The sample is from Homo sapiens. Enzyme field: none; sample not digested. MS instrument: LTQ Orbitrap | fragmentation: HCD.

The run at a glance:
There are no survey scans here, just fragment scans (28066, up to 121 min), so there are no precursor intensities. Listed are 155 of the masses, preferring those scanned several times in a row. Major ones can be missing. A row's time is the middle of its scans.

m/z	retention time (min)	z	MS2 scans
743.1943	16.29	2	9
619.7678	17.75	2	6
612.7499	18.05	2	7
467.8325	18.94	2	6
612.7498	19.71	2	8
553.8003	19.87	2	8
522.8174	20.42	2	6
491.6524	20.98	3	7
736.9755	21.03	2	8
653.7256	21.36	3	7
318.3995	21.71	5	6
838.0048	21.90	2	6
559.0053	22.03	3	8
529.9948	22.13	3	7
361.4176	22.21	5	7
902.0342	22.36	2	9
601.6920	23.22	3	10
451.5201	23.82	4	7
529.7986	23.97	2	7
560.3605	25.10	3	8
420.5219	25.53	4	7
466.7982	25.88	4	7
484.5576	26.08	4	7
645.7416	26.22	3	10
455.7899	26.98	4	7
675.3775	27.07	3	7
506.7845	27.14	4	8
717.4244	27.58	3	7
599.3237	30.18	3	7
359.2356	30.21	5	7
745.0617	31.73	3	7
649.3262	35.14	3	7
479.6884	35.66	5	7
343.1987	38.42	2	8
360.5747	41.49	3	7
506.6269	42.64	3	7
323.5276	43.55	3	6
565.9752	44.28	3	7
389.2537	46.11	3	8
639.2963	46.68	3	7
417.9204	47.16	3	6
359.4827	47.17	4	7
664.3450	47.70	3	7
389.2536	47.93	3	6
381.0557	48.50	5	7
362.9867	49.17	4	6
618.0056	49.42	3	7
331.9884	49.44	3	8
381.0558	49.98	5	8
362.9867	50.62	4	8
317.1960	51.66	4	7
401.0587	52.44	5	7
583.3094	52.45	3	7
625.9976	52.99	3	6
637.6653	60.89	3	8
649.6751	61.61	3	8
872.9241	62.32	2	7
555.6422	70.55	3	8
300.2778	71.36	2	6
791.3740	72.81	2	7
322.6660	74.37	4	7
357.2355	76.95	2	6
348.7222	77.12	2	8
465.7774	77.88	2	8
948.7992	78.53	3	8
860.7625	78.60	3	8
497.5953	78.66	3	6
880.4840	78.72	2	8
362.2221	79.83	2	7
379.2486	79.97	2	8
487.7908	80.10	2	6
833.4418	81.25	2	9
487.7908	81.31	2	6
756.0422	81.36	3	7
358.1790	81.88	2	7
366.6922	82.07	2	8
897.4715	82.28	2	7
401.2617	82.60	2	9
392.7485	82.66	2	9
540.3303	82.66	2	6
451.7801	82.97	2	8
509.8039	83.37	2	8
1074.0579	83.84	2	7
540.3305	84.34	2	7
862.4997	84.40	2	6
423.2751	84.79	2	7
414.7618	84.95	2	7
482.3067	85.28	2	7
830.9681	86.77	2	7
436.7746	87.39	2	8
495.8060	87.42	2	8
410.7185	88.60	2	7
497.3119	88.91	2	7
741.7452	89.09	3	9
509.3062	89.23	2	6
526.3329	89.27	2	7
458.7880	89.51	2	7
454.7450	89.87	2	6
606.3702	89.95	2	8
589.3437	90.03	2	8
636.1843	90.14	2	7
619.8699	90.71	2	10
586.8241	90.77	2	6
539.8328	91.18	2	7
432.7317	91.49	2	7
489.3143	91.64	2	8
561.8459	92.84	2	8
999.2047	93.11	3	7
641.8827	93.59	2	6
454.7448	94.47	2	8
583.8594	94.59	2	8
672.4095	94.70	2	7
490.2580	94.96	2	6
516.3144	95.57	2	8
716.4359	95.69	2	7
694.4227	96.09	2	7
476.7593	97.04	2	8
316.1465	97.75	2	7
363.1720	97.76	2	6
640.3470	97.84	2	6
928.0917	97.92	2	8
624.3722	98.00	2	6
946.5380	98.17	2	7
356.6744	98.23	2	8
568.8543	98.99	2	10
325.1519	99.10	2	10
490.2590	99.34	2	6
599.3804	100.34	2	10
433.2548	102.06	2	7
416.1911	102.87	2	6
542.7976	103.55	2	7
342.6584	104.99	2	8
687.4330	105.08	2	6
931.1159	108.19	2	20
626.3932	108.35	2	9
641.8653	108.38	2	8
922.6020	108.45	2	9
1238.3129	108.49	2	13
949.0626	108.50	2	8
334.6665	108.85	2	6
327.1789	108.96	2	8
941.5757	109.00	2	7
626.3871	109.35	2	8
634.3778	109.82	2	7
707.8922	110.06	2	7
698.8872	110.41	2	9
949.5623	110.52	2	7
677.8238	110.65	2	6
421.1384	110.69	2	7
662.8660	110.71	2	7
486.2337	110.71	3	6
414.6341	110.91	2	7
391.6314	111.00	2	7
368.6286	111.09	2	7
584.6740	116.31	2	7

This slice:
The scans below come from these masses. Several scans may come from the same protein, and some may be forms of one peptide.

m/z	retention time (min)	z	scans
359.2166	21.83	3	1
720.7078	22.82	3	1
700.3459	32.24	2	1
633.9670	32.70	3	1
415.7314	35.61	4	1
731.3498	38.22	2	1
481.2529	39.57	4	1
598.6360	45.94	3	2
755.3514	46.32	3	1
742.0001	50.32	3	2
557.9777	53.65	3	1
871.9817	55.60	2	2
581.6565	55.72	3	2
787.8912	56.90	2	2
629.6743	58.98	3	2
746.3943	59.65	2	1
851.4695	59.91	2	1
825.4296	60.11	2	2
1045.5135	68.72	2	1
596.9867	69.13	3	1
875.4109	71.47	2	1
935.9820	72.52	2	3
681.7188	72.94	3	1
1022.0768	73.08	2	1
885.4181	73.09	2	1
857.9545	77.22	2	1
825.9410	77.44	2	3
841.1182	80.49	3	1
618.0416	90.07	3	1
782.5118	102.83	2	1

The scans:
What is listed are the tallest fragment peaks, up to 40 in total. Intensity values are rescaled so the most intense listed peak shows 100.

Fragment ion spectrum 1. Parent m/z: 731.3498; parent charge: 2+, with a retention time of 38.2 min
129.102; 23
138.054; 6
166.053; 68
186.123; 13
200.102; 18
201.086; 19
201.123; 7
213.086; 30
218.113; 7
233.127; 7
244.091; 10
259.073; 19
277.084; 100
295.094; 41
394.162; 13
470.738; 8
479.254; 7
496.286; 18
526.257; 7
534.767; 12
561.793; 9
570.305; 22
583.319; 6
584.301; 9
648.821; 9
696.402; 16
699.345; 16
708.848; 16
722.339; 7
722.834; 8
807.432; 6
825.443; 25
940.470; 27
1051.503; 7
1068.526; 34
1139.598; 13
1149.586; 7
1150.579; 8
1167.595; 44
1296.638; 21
Peptide: (-17.03)-QAGKKSLEDQVEM(+15.99)
P(correct): 99%
Source protein: Glucosidase 2 subunit beta (PRKCSH, P14314)
Peaks accounted for: y1 166.053, y2 295.094, y3 394.162, b5 496.286, b6 583.319, b7 696.402, b8 825.443, b9 940.470, b9(2+) 470.738, b10 1068.526, b10(2+) 534.767, b11 1167.595, b11(2+) 584.301, b12 1296.638, b12(2+) 648.821, y2-18 277.084, b5-17 479.254, b8-18 807.432, b10-17 1051.503, b10-17(2+) 526.257, b11-18 1149.586, b11-17 1150.579, a11 1139.598, precursor-64(2+) 699.345, precursor-18(2+) 722.339, precursor-17(2+) 722.834, int(GK) 186.123, int(SL) 201.123, int(DQ) 244.091

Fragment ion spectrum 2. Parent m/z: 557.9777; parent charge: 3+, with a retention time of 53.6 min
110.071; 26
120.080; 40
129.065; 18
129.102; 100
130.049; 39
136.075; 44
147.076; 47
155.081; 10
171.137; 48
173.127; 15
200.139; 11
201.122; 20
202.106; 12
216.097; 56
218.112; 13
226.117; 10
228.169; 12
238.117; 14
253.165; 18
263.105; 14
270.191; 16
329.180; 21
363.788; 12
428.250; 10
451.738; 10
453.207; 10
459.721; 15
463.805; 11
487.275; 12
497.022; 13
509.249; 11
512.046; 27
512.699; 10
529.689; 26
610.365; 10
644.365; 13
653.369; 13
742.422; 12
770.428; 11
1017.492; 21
Peptide: TNIVKWITKQQNAQ
P(correct): 90%
Source protein: Alpha-2-macroglobulin (A2M, P01023)
Peaks accounted for: y1 147.076, y2 218.112, b2 216.097, b3 329.180, b4 428.250, b6 742.422, y1-18 129.065, y1-17 130.049

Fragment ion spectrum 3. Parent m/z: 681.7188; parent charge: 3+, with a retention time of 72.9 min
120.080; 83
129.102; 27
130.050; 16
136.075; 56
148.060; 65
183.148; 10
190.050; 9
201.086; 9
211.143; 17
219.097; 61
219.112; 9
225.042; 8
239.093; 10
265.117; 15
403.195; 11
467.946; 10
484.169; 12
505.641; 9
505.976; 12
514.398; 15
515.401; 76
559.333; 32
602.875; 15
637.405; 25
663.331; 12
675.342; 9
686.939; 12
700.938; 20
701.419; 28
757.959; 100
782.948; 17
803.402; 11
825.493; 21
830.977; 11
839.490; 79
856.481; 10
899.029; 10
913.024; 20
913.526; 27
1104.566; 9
Peptide: IPVGKLVLNRNPVNYFAE
P(correct): 90%
Source protein: Catalase (CAT, P04040)
Peaks accounted for: y1 148.060, y2 219.097, b2 211.143, b11(2+) 602.875, b13(2+) 700.938, b14(2+) 757.959, b15(2+) 839.490, b16(2+) 913.024, y1-18 130.050, y2-18 201.086, b15-17(2+) 830.977, a2 183.148, int(FA) 219.112, F immonium 120.080, Y immonium 136.075, b16(2+) M+1 913.526

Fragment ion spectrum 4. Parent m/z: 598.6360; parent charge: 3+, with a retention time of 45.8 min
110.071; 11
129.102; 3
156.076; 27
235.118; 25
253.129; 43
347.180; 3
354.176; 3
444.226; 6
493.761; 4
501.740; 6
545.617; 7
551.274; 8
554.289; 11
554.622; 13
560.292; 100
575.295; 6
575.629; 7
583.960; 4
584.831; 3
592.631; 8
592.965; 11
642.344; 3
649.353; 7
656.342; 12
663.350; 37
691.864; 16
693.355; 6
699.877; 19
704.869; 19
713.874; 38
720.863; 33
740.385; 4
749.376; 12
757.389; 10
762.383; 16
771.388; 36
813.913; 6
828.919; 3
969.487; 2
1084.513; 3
Peptide: DPANRRYEVPLETPH
P(correct): 99%
Source protein: Lysosomal alpha-glucosidase (GAA, P10253)
Peaks accounted for: y1 156.076, y2 253.129, y3 354.176, y6 693.355, y6(2+) 347.180, y14(3+) 560.292, b8(2+) 501.740, b9(2+) 551.274, b11(2+) 656.342, b12(2+) 720.863, b13(2+) 771.388, y2-18 235.118, b13-18(2+) 762.383, precursor-18(3+) 592.631, precursor-17(3+) 592.965, H immonium 110.071

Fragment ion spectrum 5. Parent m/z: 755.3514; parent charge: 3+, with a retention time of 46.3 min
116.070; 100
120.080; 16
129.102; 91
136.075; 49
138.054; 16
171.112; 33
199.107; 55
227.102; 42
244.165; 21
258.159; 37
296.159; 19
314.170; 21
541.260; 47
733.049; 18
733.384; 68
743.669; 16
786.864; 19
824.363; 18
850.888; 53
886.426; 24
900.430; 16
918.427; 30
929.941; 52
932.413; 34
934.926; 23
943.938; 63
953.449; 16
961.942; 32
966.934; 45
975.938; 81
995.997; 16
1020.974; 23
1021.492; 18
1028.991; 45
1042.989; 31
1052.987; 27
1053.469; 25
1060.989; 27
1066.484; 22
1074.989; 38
Peptide: WVPERAESRAM(+15.99)ENQYSPTP
P(correct): 90%
Source protein: Complement component C1q receptor (CD93, Q9NPY3)
Peaks accounted for: y1 116.070, y3 314.170, b13(2+) 786.864, b14(2+) 850.888, b16(2+) 975.938, b18(2+) 1074.989, y2-18 199.107, y3-18 296.159, b16-18(2+) 966.934, b18-17(2+) 1066.484, a2 258.159, int(PE) 227.102, Y immonium 136.075

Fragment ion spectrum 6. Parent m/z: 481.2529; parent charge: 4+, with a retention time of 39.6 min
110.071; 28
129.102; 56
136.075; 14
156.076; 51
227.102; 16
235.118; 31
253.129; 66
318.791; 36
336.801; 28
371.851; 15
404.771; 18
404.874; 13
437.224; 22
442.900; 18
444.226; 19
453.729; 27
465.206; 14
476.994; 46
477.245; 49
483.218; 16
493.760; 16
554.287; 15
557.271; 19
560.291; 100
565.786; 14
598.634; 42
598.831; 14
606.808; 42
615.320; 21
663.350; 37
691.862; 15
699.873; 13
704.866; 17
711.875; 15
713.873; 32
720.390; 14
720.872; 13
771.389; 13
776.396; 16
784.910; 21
Compared with scan 4, this peptide measures about 128.10 Da heavier. Recurring here: that scan's y1, y2 and y14(3+). Shifted by that mass, divided by the ion's charge: scan 4's b8(2+) to 565.786 (b9(2+) here), b9(2+) to 615.320 (b10(2+) here), b11(2+) to 720.390 (b12(2+) here), b12(2+) to 784.910 (b13(2+) here).
Peptide: KDPANRRYEVPLETPH
P(correct): 99%
Source protein: Lysosomal alpha-glucosidase (GAA, P10253)
Peaks accounted for: y1 156.076, y2 253.129, y4 483.218, y14(3+) 560.291, y15(3+) 598.634, b9(2+) 565.786, b10(2+) 615.320, b11(3+) 442.900, b12(2+) 720.390, b13(2+) 784.910, y2-18 235.118, y4-18 465.206, b2-17 227.102, b9-17(2+) 557.271, b10-17(2+) 606.808, b12-17(2+) 711.875, b13-17(2+) 776.396, precursor-17(4+) 476.994, H immonium 110.071, Y immonium 136.075, precursor-17(4+) M+1 477.245

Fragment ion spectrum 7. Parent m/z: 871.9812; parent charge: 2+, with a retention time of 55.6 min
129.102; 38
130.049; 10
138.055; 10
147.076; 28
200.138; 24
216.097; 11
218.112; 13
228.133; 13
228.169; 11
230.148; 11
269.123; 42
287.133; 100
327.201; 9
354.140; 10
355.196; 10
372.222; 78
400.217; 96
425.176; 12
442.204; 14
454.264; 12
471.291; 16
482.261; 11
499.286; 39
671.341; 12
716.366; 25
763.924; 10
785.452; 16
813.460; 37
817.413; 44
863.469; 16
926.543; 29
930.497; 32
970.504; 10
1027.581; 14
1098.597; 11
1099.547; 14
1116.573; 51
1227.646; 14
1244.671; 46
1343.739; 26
Relative to scan 2, this peptide measures about 71.04 Da heavier. Shared peaks include that scan's y1 and y2. Moved by the same mass: scan 2's b2 to 287.133 (b3 here), b3 to 400.217 (b4 here), b4 to 499.286 (b5 here), b6 to 813.460 (b7 here).
Peptide: ATNIVKWITKQQNAQ
P(correct): 99%
Source protein: Alpha-2-macroglobulin (A2M, P01023)
Peaks accounted for: y1 147.076, y2 218.112, y6 716.366, y7 817.413, y8 930.497, y9 1116.573, y10 1244.671, y11 1343.739, b3 287.133, b4 400.217, b5 499.286, b7 813.460, b8 926.543, b9 1027.581, y1-17 130.049, y4-18 442.204, y9-17 1099.547, y10-17 1227.646, b3-18 269.123, b5-17 482.261, a4 372.222, a5 471.291, precursor-17(2+) 863.469, int(NI-28) 200.138, int(TN) 216.097, int(NI) 228.133, int(VK) 228.169, int(TK) 230.148, int(NIV) 327.201

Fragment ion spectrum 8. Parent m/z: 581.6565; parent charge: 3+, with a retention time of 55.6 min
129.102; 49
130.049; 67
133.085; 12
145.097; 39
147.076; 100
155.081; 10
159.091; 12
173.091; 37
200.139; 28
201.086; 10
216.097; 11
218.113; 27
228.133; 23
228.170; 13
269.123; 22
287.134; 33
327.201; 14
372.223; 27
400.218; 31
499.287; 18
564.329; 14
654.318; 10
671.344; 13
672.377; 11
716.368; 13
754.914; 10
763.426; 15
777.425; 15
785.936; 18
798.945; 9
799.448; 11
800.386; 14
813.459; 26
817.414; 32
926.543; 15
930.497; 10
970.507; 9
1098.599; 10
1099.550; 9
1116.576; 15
Same neutral mass as scan 7, at another charge and at about the same time. The peaks in common include scan 7's b7, b8, y1, y2, y6, y7, y8 and y9.
Peptide: ATNIVKWITKQQNAQ
P(correct): 99%
Source protein: Alpha-2-macroglobulin (A2M, P01023)
Peaks accounted for: y1 147.076, y2 218.113, y6 716.368, y7 817.414, y8 930.497, y9 1116.576, y11(2+) 672.377, y13(2+) 785.936, b2 173.091, b3 287.134, b4 400.218, b5 499.287, b7 813.459, b8 926.543, b13(2+) 763.426, b14(2+) 798.945, y1-17 130.049, y2-17 201.086, y7-17 800.386, y9-17 1099.550, y13-17(2+) 777.425, b2-18 155.081, b3-18 269.123, b13-17(2+) 754.914, a2 145.097, a4 372.223, int(NI-28) 200.139, int(TN) 216.097, int(NI) 228.133, int(VK) 228.170, int(NIV) 327.201, W immonium 159.091, b14(2+) M+1 799.448

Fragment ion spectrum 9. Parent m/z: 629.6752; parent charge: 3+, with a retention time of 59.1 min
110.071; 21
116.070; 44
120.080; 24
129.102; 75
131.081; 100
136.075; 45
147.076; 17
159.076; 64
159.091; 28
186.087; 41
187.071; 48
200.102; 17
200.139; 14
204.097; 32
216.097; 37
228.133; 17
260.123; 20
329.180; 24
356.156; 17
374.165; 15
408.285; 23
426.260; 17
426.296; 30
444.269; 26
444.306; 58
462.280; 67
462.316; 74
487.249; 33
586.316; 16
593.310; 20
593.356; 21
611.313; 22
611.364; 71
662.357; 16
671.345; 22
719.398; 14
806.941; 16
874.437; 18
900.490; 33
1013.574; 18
Peptide: SATNIVKWITKQQNAQG
P(correct): 99%
Source protein: Alpha-2-macroglobulin (A2M, P01023)
Peaks accounted for: y2 204.097, y8 874.437, b2 159.076, b3 260.123, b4 374.165, b5 487.249, b6 586.316, b8 900.490, b9 1013.574, b14(2+) 806.941, y2-18 186.087, y2-17 187.071, b4-18 356.156, a2 131.081, int(TNI) 329.180, W immonium 159.091

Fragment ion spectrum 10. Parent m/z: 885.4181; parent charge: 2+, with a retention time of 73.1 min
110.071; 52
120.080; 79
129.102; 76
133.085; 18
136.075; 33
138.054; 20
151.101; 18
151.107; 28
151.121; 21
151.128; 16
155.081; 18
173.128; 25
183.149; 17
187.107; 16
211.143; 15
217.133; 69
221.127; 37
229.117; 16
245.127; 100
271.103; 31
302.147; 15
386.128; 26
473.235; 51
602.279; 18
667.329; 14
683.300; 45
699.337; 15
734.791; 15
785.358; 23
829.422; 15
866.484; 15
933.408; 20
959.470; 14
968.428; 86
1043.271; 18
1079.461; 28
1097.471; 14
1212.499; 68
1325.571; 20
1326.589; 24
Peptide: SIPFIDEPTSPSIDHD
P(correct): 99%
Source protein: Rho GTPase-activating protein 21 (ARHGAP21, Q5T5U3)
Peaks accounted for: y2 271.103, y3 386.128, y6 683.300, y9 968.428, y10 1097.471, y11 1212.499, y12 1325.571, y14(2+) 785.358, y10-18 1079.461, a2 173.128, int(PFID) 473.235, int(PFIDE) 602.279, int(PFIDEP) 699.337, H immonium 110.071, F immonium 120.080

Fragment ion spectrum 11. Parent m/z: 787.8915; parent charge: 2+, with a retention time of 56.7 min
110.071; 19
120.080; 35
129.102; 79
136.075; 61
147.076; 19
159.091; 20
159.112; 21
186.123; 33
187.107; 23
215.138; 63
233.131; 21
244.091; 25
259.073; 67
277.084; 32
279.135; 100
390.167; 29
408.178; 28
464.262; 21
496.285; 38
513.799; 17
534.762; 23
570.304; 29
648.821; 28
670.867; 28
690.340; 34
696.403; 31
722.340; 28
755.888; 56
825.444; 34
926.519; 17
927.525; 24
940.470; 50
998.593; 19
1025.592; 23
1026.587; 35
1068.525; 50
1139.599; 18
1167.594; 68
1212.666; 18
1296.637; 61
Relative to scan 1, the neutral mass is about 113.08 Da heavier. Recurring here: that scan's b7, b8, b9, b10, b10(2+), b11, b12 and b12(2+). Moved by the same mass: that scan's y1 to 279.135 (y2 here), y2 to 408.178 (y3 here).
Peptide: (-17.03)-QAGKKSLEDQVEM(+15.99)L
P(correct): 99%
Source protein: Glucosidase 2 subunit beta (PRKCSH, P14314)
Peaks accounted for: y2 279.135, y3 408.178, b5 496.285, b7 696.403, b8 825.444, b9 940.470, b10 1068.525, b10(2+) 534.762, b11 1167.594, b12 1296.637, b12(2+) 648.821, b13(2+) 722.340, y2-64 215.138, y3-18 390.167, a11 1139.599, precursor-64(2+) 755.888

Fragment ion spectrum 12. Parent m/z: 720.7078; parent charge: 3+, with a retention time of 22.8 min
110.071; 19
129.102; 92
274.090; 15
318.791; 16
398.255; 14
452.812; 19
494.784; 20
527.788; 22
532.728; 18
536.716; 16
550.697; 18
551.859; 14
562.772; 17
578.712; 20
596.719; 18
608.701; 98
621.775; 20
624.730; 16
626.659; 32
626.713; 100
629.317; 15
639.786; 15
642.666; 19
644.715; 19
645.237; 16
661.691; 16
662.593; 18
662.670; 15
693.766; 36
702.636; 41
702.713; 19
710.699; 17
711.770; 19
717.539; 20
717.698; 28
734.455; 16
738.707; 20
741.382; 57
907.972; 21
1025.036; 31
Peptide: no peptide assigned

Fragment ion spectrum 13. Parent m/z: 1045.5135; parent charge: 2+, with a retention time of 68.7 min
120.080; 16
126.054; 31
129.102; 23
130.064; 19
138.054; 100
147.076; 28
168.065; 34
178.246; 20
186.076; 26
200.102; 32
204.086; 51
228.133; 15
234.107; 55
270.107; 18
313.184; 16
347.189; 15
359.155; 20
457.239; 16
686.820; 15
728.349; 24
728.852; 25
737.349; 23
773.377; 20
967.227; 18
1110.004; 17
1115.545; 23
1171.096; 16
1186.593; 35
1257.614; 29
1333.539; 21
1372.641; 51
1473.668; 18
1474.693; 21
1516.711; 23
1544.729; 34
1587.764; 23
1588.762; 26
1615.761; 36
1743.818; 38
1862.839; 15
Peptide: unknown

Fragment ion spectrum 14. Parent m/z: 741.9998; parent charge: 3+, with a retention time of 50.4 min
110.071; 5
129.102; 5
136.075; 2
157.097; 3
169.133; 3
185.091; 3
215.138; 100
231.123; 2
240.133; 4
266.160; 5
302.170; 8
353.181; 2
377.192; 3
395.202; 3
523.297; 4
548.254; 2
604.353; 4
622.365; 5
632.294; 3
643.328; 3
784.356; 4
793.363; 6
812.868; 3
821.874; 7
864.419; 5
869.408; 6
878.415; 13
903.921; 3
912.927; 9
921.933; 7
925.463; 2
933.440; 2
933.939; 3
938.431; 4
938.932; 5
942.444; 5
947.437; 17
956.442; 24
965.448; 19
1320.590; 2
Peptide: SPTSSSRNWTEDMEGGISSPV
P(correct): 60%
Source protein: Nuclear factor 1 C-type (NFIC, P08651), if the peptide is right
Peaks accounted for: y2 215.138, y3 302.170, b2 185.091, a2 157.097

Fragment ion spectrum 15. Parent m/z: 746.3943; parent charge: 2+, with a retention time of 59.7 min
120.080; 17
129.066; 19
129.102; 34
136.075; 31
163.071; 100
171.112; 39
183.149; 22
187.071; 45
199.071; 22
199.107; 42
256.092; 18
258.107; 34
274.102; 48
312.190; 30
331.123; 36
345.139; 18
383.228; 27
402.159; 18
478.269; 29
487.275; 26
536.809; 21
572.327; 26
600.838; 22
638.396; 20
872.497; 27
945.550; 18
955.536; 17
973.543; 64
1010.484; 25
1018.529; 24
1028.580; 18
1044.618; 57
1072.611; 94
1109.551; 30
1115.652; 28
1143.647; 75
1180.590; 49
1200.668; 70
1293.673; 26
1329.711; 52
Peptide: TPIAVRFSTVAGESG
P(correct): 99%
Source protein: Catalase (CAT, P04040)
Peaks accounted for: y2 163.071, y10 1010.484, y11 1109.551, y12 1180.590, y13 1293.673, b2 199.107, b3 312.190, b4 383.228, b6 638.396, b8 872.497, b9 973.543, b9(2+) 487.275, b10 1072.611, b10(2+) 536.809, b11 1143.647, b11(2+) 572.327, b12 1200.668, b12(2+) 600.838, b13 1329.711, y3-18 274.102, y4-18 331.123, y5-18 402.159, b9-18 955.536, b9-18(2+) 478.269, a2 171.112, a9 945.550, a10 1044.618, a11 1115.652, int(AG) 129.066, int(GE) 187.071, int(AGE) 258.107, int(AGES) 345.139, F immonium 120.080

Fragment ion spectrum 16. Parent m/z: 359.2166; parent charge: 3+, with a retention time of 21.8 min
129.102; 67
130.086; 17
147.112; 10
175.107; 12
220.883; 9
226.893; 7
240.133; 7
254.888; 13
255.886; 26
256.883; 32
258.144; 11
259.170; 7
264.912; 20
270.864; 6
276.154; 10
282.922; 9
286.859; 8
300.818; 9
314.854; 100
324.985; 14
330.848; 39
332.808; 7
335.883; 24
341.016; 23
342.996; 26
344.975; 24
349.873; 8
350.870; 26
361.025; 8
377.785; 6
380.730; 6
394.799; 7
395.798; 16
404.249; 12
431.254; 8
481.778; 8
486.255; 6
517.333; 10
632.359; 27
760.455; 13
Peptide: ITTKDLKEK
P(correct): 99%
Source protein: Prothymosin alpha (PTMA, P06454)
Peaks accounted for: y1 147.112, y2 276.154, y3 404.249, y4 517.333, y4(2+) 259.170, y5 632.359, y6 760.455, y6(2+) 380.730, y7(2+) 431.254, y8(2+) 481.778, y1-18 129.102, y1-17 130.086, y2-18 258.144, int(DLKE) 486.255

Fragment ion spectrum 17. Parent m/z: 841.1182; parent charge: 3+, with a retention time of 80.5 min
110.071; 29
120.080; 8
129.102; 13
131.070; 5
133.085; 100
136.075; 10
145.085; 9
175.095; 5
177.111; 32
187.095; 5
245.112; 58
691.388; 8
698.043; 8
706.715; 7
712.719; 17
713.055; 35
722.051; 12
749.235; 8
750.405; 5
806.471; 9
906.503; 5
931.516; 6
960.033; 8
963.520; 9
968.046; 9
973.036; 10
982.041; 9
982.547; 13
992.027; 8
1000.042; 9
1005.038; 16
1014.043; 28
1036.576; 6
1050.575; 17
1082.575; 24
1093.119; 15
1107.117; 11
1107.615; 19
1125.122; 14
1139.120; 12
Peptide: YPVPLIRRAWELGLM(+15.99)NTHIPE
P(correct): 90%
Source protein: Medium-chain specific acyl-CoA dehydrogenase, mitochondrial (ACADM, P11310)
Peaks accounted for: y2 245.112, b11(2+) 691.388, b15(2+) 906.503, b16(2+) 963.520, b17(2+) 1014.043, b18(2+) 1082.575, b19(2+) 1139.120, b17-18(2+) 1005.038, H immonium 110.071, Y immonium 136.075

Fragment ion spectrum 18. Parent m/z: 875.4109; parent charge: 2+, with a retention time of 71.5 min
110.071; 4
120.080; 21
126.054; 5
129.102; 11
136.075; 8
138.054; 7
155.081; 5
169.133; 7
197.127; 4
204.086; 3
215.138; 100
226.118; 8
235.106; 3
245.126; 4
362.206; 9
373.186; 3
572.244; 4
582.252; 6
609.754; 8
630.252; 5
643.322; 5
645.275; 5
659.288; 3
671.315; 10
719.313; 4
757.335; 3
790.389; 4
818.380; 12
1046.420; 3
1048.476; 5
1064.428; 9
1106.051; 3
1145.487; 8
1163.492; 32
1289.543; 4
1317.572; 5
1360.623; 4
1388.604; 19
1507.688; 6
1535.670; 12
Peptide: VPSSYHFTEDPGAFPV
P(correct): 99%
Source protein: Endoplasmic reticulum aminopeptidase 2 (ERAP2, Q6P179)
Peaks accounted for: y2 215.138, y3 362.206, b2 197.127, b6 671.315, b7 818.380, b9 1048.476, b10 1163.492, b10(2+) 582.252, b12 1317.572, b12(2+) 659.288, b13 1388.604, b14 1535.670, b10-18 1145.487, a2 169.133, a6 643.322, a7 790.389, a14 1507.688, int(PG) 155.081, int(PGA) 226.118, int(FP) 245.126, int(PGAF) 373.186, int(PSSYH) 572.244, int(PSSYHF) 719.313, H immonium 110.071, F immonium 120.080, Y immonium 136.075

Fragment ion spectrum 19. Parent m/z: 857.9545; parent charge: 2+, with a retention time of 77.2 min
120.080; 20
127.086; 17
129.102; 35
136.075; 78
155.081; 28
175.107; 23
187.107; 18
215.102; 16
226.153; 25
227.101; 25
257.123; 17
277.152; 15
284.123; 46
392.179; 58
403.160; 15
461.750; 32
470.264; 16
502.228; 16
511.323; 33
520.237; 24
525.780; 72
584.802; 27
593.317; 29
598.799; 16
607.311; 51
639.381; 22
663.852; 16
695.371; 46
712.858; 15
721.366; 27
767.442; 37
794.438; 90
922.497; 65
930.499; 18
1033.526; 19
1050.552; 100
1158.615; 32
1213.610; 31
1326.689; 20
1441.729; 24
Peptide: GPEPKSVVQQYLDVVG
P(correct): 99%
Source protein: Lysosomal alpha-glucosidase (GAA, P10253)
Peaks accounted for: y2 175.107, b2 155.081, b3 284.123, b7 695.371, b8 794.438, b9 922.497, b9(2+) 461.750, b10 1050.552, b10(2+) 525.780, b11 1213.610, b11(2+) 607.311, b12 1326.689, b12(2+) 663.852, b13 1441.729, b13(2+) 721.366, b10-17 1033.526, b11-17(2+) 598.799, b13-17(2+) 712.858, a2 127.086, int(SV) 187.107, int(DV) 215.102, int(PK) 226.153, int(PE) 227.101, int(QQ) 257.123, int(YL) 277.152, int(YLD) 392.179, int(PKSVV) 511.323, int(QYLD) 520.237, int(PKSVVQ) 639.381, Y immonium 136.075

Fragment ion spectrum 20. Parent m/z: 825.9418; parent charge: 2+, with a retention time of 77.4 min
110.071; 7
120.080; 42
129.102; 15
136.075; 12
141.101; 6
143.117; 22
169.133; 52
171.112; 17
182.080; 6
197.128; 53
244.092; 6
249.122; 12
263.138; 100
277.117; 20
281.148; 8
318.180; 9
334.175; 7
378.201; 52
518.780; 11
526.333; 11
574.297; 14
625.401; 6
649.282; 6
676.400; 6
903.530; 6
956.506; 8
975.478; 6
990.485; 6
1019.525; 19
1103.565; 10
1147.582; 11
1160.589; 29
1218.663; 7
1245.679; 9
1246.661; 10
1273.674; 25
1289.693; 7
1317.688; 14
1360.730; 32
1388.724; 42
Peptide: AVFESDVNLKGIPVY
P(correct): 98%
Source protein: Platelet glycoprotein 4 (CD36, P16671)
Peaks accounted for: y1 182.080, y2 281.148, y3 378.201, y6 676.400, y8 903.530, b2 171.112, b3 318.180, b6 649.282, b9 975.478, b10 1103.565, b11 1160.589, b12 1273.674, y2-18 263.138, a2 143.117, a12 1245.679, F immonium 120.080, Y immonium 136.075

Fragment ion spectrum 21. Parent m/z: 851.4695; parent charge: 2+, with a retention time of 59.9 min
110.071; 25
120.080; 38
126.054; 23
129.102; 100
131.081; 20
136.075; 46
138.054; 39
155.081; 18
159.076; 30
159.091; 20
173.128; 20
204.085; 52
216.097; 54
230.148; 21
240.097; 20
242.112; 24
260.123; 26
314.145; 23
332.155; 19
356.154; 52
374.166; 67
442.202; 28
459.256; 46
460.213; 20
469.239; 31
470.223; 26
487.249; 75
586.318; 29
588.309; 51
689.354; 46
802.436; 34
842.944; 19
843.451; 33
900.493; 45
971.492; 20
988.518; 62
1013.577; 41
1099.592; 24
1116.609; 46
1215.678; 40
Relative to scan 9, this peptide measures about 185.08 Da lighter. Shared peaks include that scan's b2, b3, b4, b5, b6, b8 and b9. Shifted by that mass: that scan's y8 to 689.354 (y6 here).
Peptide: SATNIVKWITKQQNA
P(correct): 99%
Source protein: Alpha-2-macroglobulin (A2M, P01023)
Peaks accounted for: y3 332.155, y4 460.213, y5 588.309, y6 689.354, y7 802.436, y8 988.518, y9 1116.609, y10 1215.678, b2 159.076, b3 260.123, b4 374.166, b5 487.249, b6 586.318, b8 900.493, b9 1013.577, y3-18 314.145, y4-18 442.202, y8-17 971.492, y9-17 1099.592, b3-18 242.112, b4-18 356.154, b5-18 469.239, b5-17 470.223, a2 131.081, a5 459.256, precursor-17(2+) 842.944, int(TN) 216.097, int(TK) 230.148, W immonium 159.091, precursor-17(2+) M+1 843.451

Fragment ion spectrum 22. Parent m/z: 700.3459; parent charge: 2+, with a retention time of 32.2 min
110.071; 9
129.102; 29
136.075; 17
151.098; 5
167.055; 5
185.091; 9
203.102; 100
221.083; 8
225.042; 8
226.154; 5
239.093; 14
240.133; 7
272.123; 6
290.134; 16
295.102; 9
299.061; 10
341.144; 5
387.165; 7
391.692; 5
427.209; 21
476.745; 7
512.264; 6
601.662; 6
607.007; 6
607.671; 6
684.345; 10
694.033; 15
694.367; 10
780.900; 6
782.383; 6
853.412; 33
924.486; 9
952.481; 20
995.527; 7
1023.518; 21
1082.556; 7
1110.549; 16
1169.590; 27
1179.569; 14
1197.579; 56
Peptide: AAERPGEAAVASSPS
P(correct): 99%
Source protein: Myristoylated alanine-rich C-kinase substrate (MARCKS, P29966)
Peaks accounted for: y2 203.102, y3 290.134, b3 272.123, b8 782.383, b8(2+) 391.692, b9 853.412, b9(2+) 427.209, b10 952.481, b10(2+) 476.745, b11 1023.518, b11(2+) 512.264, b12 1110.549, b13 1197.579, y2-18 185.091, b13-18 1179.569, a10 924.486, a11 995.527, a12 1082.556, a13 1169.590

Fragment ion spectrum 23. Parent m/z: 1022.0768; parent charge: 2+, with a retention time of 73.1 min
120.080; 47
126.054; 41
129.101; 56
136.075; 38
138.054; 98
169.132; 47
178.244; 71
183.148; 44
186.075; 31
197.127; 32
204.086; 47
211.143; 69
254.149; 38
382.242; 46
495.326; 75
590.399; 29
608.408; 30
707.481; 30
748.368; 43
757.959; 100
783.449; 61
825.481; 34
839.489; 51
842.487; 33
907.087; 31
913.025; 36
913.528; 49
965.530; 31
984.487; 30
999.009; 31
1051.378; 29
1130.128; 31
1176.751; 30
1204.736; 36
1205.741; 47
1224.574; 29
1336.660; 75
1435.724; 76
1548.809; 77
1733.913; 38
The same neutral mass as scan 3, in a different charge state and at about the same time. The peaks in common include that scan's b2, b14(2+), b15(2+) and b16(2+).
Peptide: IPVGKLVLNRNPVNYFAE
P(correct): 99%
Source protein: Catalase (CAT, P04040)
Peaks accounted for: y11 1336.660, y12 1435.724, y13 1548.809, y15 1733.913, y17(2+) 965.530, b2 211.143, b5 495.326, b6 608.408, b7 707.481, b11 1204.736, b14(2+) 757.959, b15(2+) 839.489, b16(2+) 913.025, b6-18 590.399, a2 183.148, a11 1176.751, int(PV-28) 169.132, int(PV) 197.127, int(PVG) 254.149, int(PVGK) 382.242, F immonium 120.080, Y immonium 136.075, b16(2+) M+1 913.528, b11 M+1 1205.741

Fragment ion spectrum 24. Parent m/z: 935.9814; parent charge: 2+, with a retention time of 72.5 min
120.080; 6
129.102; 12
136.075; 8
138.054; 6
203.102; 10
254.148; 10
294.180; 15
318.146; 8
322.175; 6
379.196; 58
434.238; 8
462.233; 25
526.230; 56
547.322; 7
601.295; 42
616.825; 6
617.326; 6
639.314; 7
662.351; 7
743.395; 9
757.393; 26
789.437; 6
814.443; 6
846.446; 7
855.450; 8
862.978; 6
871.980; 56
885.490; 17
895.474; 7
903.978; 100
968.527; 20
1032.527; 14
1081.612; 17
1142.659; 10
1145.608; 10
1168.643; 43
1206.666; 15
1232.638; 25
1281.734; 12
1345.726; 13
Peptide: unidentified

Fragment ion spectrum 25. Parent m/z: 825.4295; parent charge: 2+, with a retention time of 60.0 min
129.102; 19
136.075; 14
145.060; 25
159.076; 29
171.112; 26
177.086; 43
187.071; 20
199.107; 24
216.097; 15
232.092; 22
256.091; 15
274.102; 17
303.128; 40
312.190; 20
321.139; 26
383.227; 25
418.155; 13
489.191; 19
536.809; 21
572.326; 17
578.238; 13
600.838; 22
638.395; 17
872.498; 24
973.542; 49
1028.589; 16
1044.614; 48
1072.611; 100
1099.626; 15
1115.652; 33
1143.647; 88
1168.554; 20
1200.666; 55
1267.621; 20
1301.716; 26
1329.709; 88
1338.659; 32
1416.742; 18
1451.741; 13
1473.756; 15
Relative to scan 15, this peptide measures about 158.07 Da heavier. The peaks in common include scan 15's b9, b10, b10(2+), b11, b11(2+), b12, b12(2+) and b13. Moved by the same mass: scan 15's y2 to 321.139 (y4 here), y10 to 1168.554 (y12 here), y11 to 1267.621 (y13 here), y12 to 1338.659 (y14 here), y13 to 1451.741 (y15 here).
Peptide: TPIAVRFSTVAGESGSA
P(correct): 99%
Source protein: Catalase (CAT, P04040)
Peaks accounted for: y2 177.086, y4 321.139, y7 578.238, y12 1168.554, y13 1267.621, y14 1338.659, y15 1451.741, b2 199.107, b3 312.190, b4 383.227, b6 638.395, b8 872.498, b9 973.542, b10 1072.611, b10(2+) 536.809, b11 1143.647, b11(2+) 572.326, b12 1200.666, b12(2+) 600.838, b13 1329.709, b14 1416.742, b15 1473.756, y2-18 159.076, y3-18 216.097, y4-18 303.128, y6-18 489.191, a2 171.112, a10 1044.614, a11 1115.652, a13 1301.716, int(SG) 145.060, int(GE) 187.071, int(SGS) 232.092, int(GES-18) 256.091, int(GES) 274.102

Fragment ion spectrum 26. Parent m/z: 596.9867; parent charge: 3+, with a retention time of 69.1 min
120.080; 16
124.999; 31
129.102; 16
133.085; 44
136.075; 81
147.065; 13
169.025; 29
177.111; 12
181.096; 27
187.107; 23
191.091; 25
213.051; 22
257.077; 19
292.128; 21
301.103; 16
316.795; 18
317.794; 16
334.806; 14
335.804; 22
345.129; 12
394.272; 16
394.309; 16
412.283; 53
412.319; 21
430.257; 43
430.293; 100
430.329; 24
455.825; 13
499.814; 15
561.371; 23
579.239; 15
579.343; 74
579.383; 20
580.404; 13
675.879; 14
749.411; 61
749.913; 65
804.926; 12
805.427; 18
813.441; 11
Peptide: YQFFIRASTVKGFGPA
P(correct): 90%
Source protein: Receptor-type tyrosine-protein phosphatase kappa (PTPRK, Q15262)
Peaks accounted for: y2 187.107, y13(2+) 675.879, y14(2+) 749.411, y15(2+) 813.441, b2 292.128, y15-17(2+) 804.926, F immonium 120.080, Y immonium 136.075, y14(2+) M+1 749.913, y15-17(2+) M+1 805.427

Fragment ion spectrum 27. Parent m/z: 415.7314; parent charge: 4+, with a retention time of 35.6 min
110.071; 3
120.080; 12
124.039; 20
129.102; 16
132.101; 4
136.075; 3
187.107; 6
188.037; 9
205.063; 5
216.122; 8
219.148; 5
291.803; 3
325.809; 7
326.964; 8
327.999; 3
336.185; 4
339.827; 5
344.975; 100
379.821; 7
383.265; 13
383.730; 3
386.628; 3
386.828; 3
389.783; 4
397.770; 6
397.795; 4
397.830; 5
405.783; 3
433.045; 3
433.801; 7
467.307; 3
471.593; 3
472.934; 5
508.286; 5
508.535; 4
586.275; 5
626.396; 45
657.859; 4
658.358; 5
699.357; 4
Peptide: KKDGEISRTVSSQKP
P(correct): 60%
Source protein: Ankyrin repeat domain-containing protein 36B (ANKRD36B, Q8N2N9), if the peptide is right
Peaks accounted for: b2(2+) 129.102, b6(2+) 336.185, b9(2+) 508.286

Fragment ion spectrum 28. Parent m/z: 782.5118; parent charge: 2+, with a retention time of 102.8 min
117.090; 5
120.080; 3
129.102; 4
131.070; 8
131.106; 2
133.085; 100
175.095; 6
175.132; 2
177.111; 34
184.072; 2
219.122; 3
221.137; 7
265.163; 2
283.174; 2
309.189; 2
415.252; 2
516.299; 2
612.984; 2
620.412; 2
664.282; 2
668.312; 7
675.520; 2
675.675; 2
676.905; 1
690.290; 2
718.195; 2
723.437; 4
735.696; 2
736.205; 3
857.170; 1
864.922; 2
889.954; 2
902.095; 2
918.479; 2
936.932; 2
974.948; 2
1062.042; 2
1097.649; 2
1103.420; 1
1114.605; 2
Peptide: unknown

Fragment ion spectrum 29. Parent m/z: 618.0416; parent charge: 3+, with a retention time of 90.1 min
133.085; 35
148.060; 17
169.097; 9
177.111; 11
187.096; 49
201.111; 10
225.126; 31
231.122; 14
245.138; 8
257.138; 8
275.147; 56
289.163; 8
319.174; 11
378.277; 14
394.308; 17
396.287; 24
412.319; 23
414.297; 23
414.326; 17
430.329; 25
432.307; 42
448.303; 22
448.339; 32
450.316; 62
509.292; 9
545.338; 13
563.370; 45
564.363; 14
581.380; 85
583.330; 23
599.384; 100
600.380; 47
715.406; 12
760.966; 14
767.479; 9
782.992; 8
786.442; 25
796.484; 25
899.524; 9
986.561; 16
Peptide: APLPKFLVSLALRNALE
P(correct): 90%
Source protein: Apolipoprotein F (APOF, Q13790)
Peaks accounted for: y1 148.060, y6 715.406, y7 786.442, y8 899.524, y9 986.561, b2 169.097, b7 767.479, b14(2+) 760.966, b15(2+) 796.484

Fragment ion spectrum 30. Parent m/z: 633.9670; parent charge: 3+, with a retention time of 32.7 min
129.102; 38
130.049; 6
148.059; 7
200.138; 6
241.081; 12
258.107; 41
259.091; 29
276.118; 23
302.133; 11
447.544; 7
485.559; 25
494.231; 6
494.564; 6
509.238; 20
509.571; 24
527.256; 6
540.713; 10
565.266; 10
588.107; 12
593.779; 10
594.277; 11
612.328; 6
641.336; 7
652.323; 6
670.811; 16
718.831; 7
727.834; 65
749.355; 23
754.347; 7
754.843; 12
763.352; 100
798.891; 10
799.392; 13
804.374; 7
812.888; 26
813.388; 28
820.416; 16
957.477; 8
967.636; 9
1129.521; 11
Peptide: GRPAPGFHHGDGPGNAVQE
P(correct): 99%
Source protein: Far upstream element-binding protein 1 (FUBP1, Q96AE4)
Peaks accounted for: y1 148.059, y2 276.118, b8 820.416, b9 957.477, b11 1129.521, b11(2+) 565.266, b12(2+) 593.779, b14(2+) 670.811, b15(2+) 727.834, b16(2+) 763.352, b17(2+) 812.888, y1-18 130.049, y2-18 258.107, y2-17 259.091, b15-18(2+) 718.831, b16-17(2+) 754.843, b17-17(2+) 804.374, b12(2+) M+1 594.277, b17(2+) M+1 813.388

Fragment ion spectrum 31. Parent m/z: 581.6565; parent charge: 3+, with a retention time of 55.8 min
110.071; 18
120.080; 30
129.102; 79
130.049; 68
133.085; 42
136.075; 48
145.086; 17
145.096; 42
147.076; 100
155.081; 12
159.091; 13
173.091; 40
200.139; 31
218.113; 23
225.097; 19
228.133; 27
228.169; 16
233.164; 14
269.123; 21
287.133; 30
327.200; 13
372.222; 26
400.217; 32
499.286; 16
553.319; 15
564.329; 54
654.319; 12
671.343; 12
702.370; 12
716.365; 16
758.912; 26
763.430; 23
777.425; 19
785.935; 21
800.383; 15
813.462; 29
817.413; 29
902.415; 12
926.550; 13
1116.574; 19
The same precursor as scan 8 and at about the same time. The peaks in common include that scan's b8, b13(2+), y1, y2, y6, y7, y9 and y13(2+).
Peptide: ATNIVKWITKQQNAQ
P(correct): 99%
Source protein: Alpha-2-macroglobulin (A2M, P01023)
Peaks accounted for: y1 147.076, y2 218.113, y6 716.365, y7 817.413, y9 1116.574, y13(2+) 785.935, b2 173.091, b3 287.133, b4 400.217, b5 499.286, b7 813.462, b8 926.550, b13(2+) 763.430, y1-17 130.049, y7-17 800.383, y13-17(2+) 777.425, b2-18 155.081, b3-18 269.123, a2 145.096, a4 372.222, int(NI-28) 200.139, int(NI) 228.133, int(VK) 228.169, int(NIV) 327.200, W immonium 159.091

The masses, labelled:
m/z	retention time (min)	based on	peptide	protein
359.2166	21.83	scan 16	ITTKDLKEK	PTMA
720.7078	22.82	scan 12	unassigned	-
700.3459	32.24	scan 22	AAERPGEAAVASSPS	MARCKS
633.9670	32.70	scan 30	GRPAPGFHHGDGPGNAVQE	FUBP1
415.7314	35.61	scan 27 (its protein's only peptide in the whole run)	KKDGEISRTVSSQKP (uncertain)	ANKRD36B, if the peptide is right (rests on one peptide)
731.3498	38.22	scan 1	(-17.03)-QAGKKSLEDQVEM(+15.99)	PRKCSH
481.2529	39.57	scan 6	KDPANRRYEVPLETPH	GAA
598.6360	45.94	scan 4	DPANRRYEVPLETPH	GAA
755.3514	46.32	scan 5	WVPERAESRAM(+15.99)ENQYSPTP	CD93
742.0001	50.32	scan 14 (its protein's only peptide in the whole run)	SPTSSSRNWTEDMEGGISSPV (uncertain)	NFIC, if the peptide is right (rests on one peptide)
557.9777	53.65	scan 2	TNIVKWITKQQNAQ	A2M
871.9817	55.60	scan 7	ATNIVKWITKQQNAQ	A2M
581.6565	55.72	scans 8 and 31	ATNIVKWITKQQNAQ	A2M
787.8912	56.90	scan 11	(-17.03)-QAGKKSLEDQVEM(+15.99)L	PRKCSH
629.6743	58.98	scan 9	SATNIVKWITKQQNAQG	A2M
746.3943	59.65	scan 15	TPIAVRFSTVAGESG	CAT
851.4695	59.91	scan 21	SATNIVKWITKQQNA	A2M
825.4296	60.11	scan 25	TPIAVRFSTVAGESGSA	CAT
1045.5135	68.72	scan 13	unassigned	-
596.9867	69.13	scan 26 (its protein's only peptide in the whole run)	YQFFIRASTVKGFGPA	PTPRK (rests on one peptide)
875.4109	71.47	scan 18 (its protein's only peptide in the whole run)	VPSSYHFTEDPGAFPV	ERAP2 (rests on one peptide)
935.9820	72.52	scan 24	unassigned	-
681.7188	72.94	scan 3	IPVGKLVLNRNPVNYFAE	CAT
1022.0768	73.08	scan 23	IPVGKLVLNRNPVNYFAE	CAT
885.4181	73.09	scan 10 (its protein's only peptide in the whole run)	SIPFIDEPTSPSIDHD	ARHGAP21 (rests on one peptide)
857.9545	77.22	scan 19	GPEPKSVVQQYLDVVG	GAA
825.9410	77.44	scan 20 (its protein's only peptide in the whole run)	AVFESDVNLKGIPVY	CD36 (rests on one peptide)
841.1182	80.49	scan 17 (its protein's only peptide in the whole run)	YPVPLIRRAWELGLM(+15.99)NTHIPE	ACADM (rests on one peptide)
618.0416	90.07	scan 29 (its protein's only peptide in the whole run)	APLPKFLVSLALRNALE	APOF (rests on one peptide)
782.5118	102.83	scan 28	unassigned	-

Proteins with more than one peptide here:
- Scans 1 and 11: 2 peptides of Glucosidase 2 subunit beta (PRKCSH, P14314). These scans cover residues 163-176 of its 528 residues.
- Scans 2, 7, 8, 9, 21 and 31: 4 peptides of Alpha-2-macroglobulin (A2M, P01023). These scans cover residues 1230-1246 of its 1474 residues.
- Scans 3, 15, 23 and 25: 3 peptides of Catalase (CAT, P04040). These scans cover residues 107-123 and 311-328 of its 527 residues.
- Scans 4, 6 and 19: 3 peptides of Lysosomal alpha-glucosidase (GAA, P10253). These scans cover residues 184-199 and 344-359 of its 952 residues.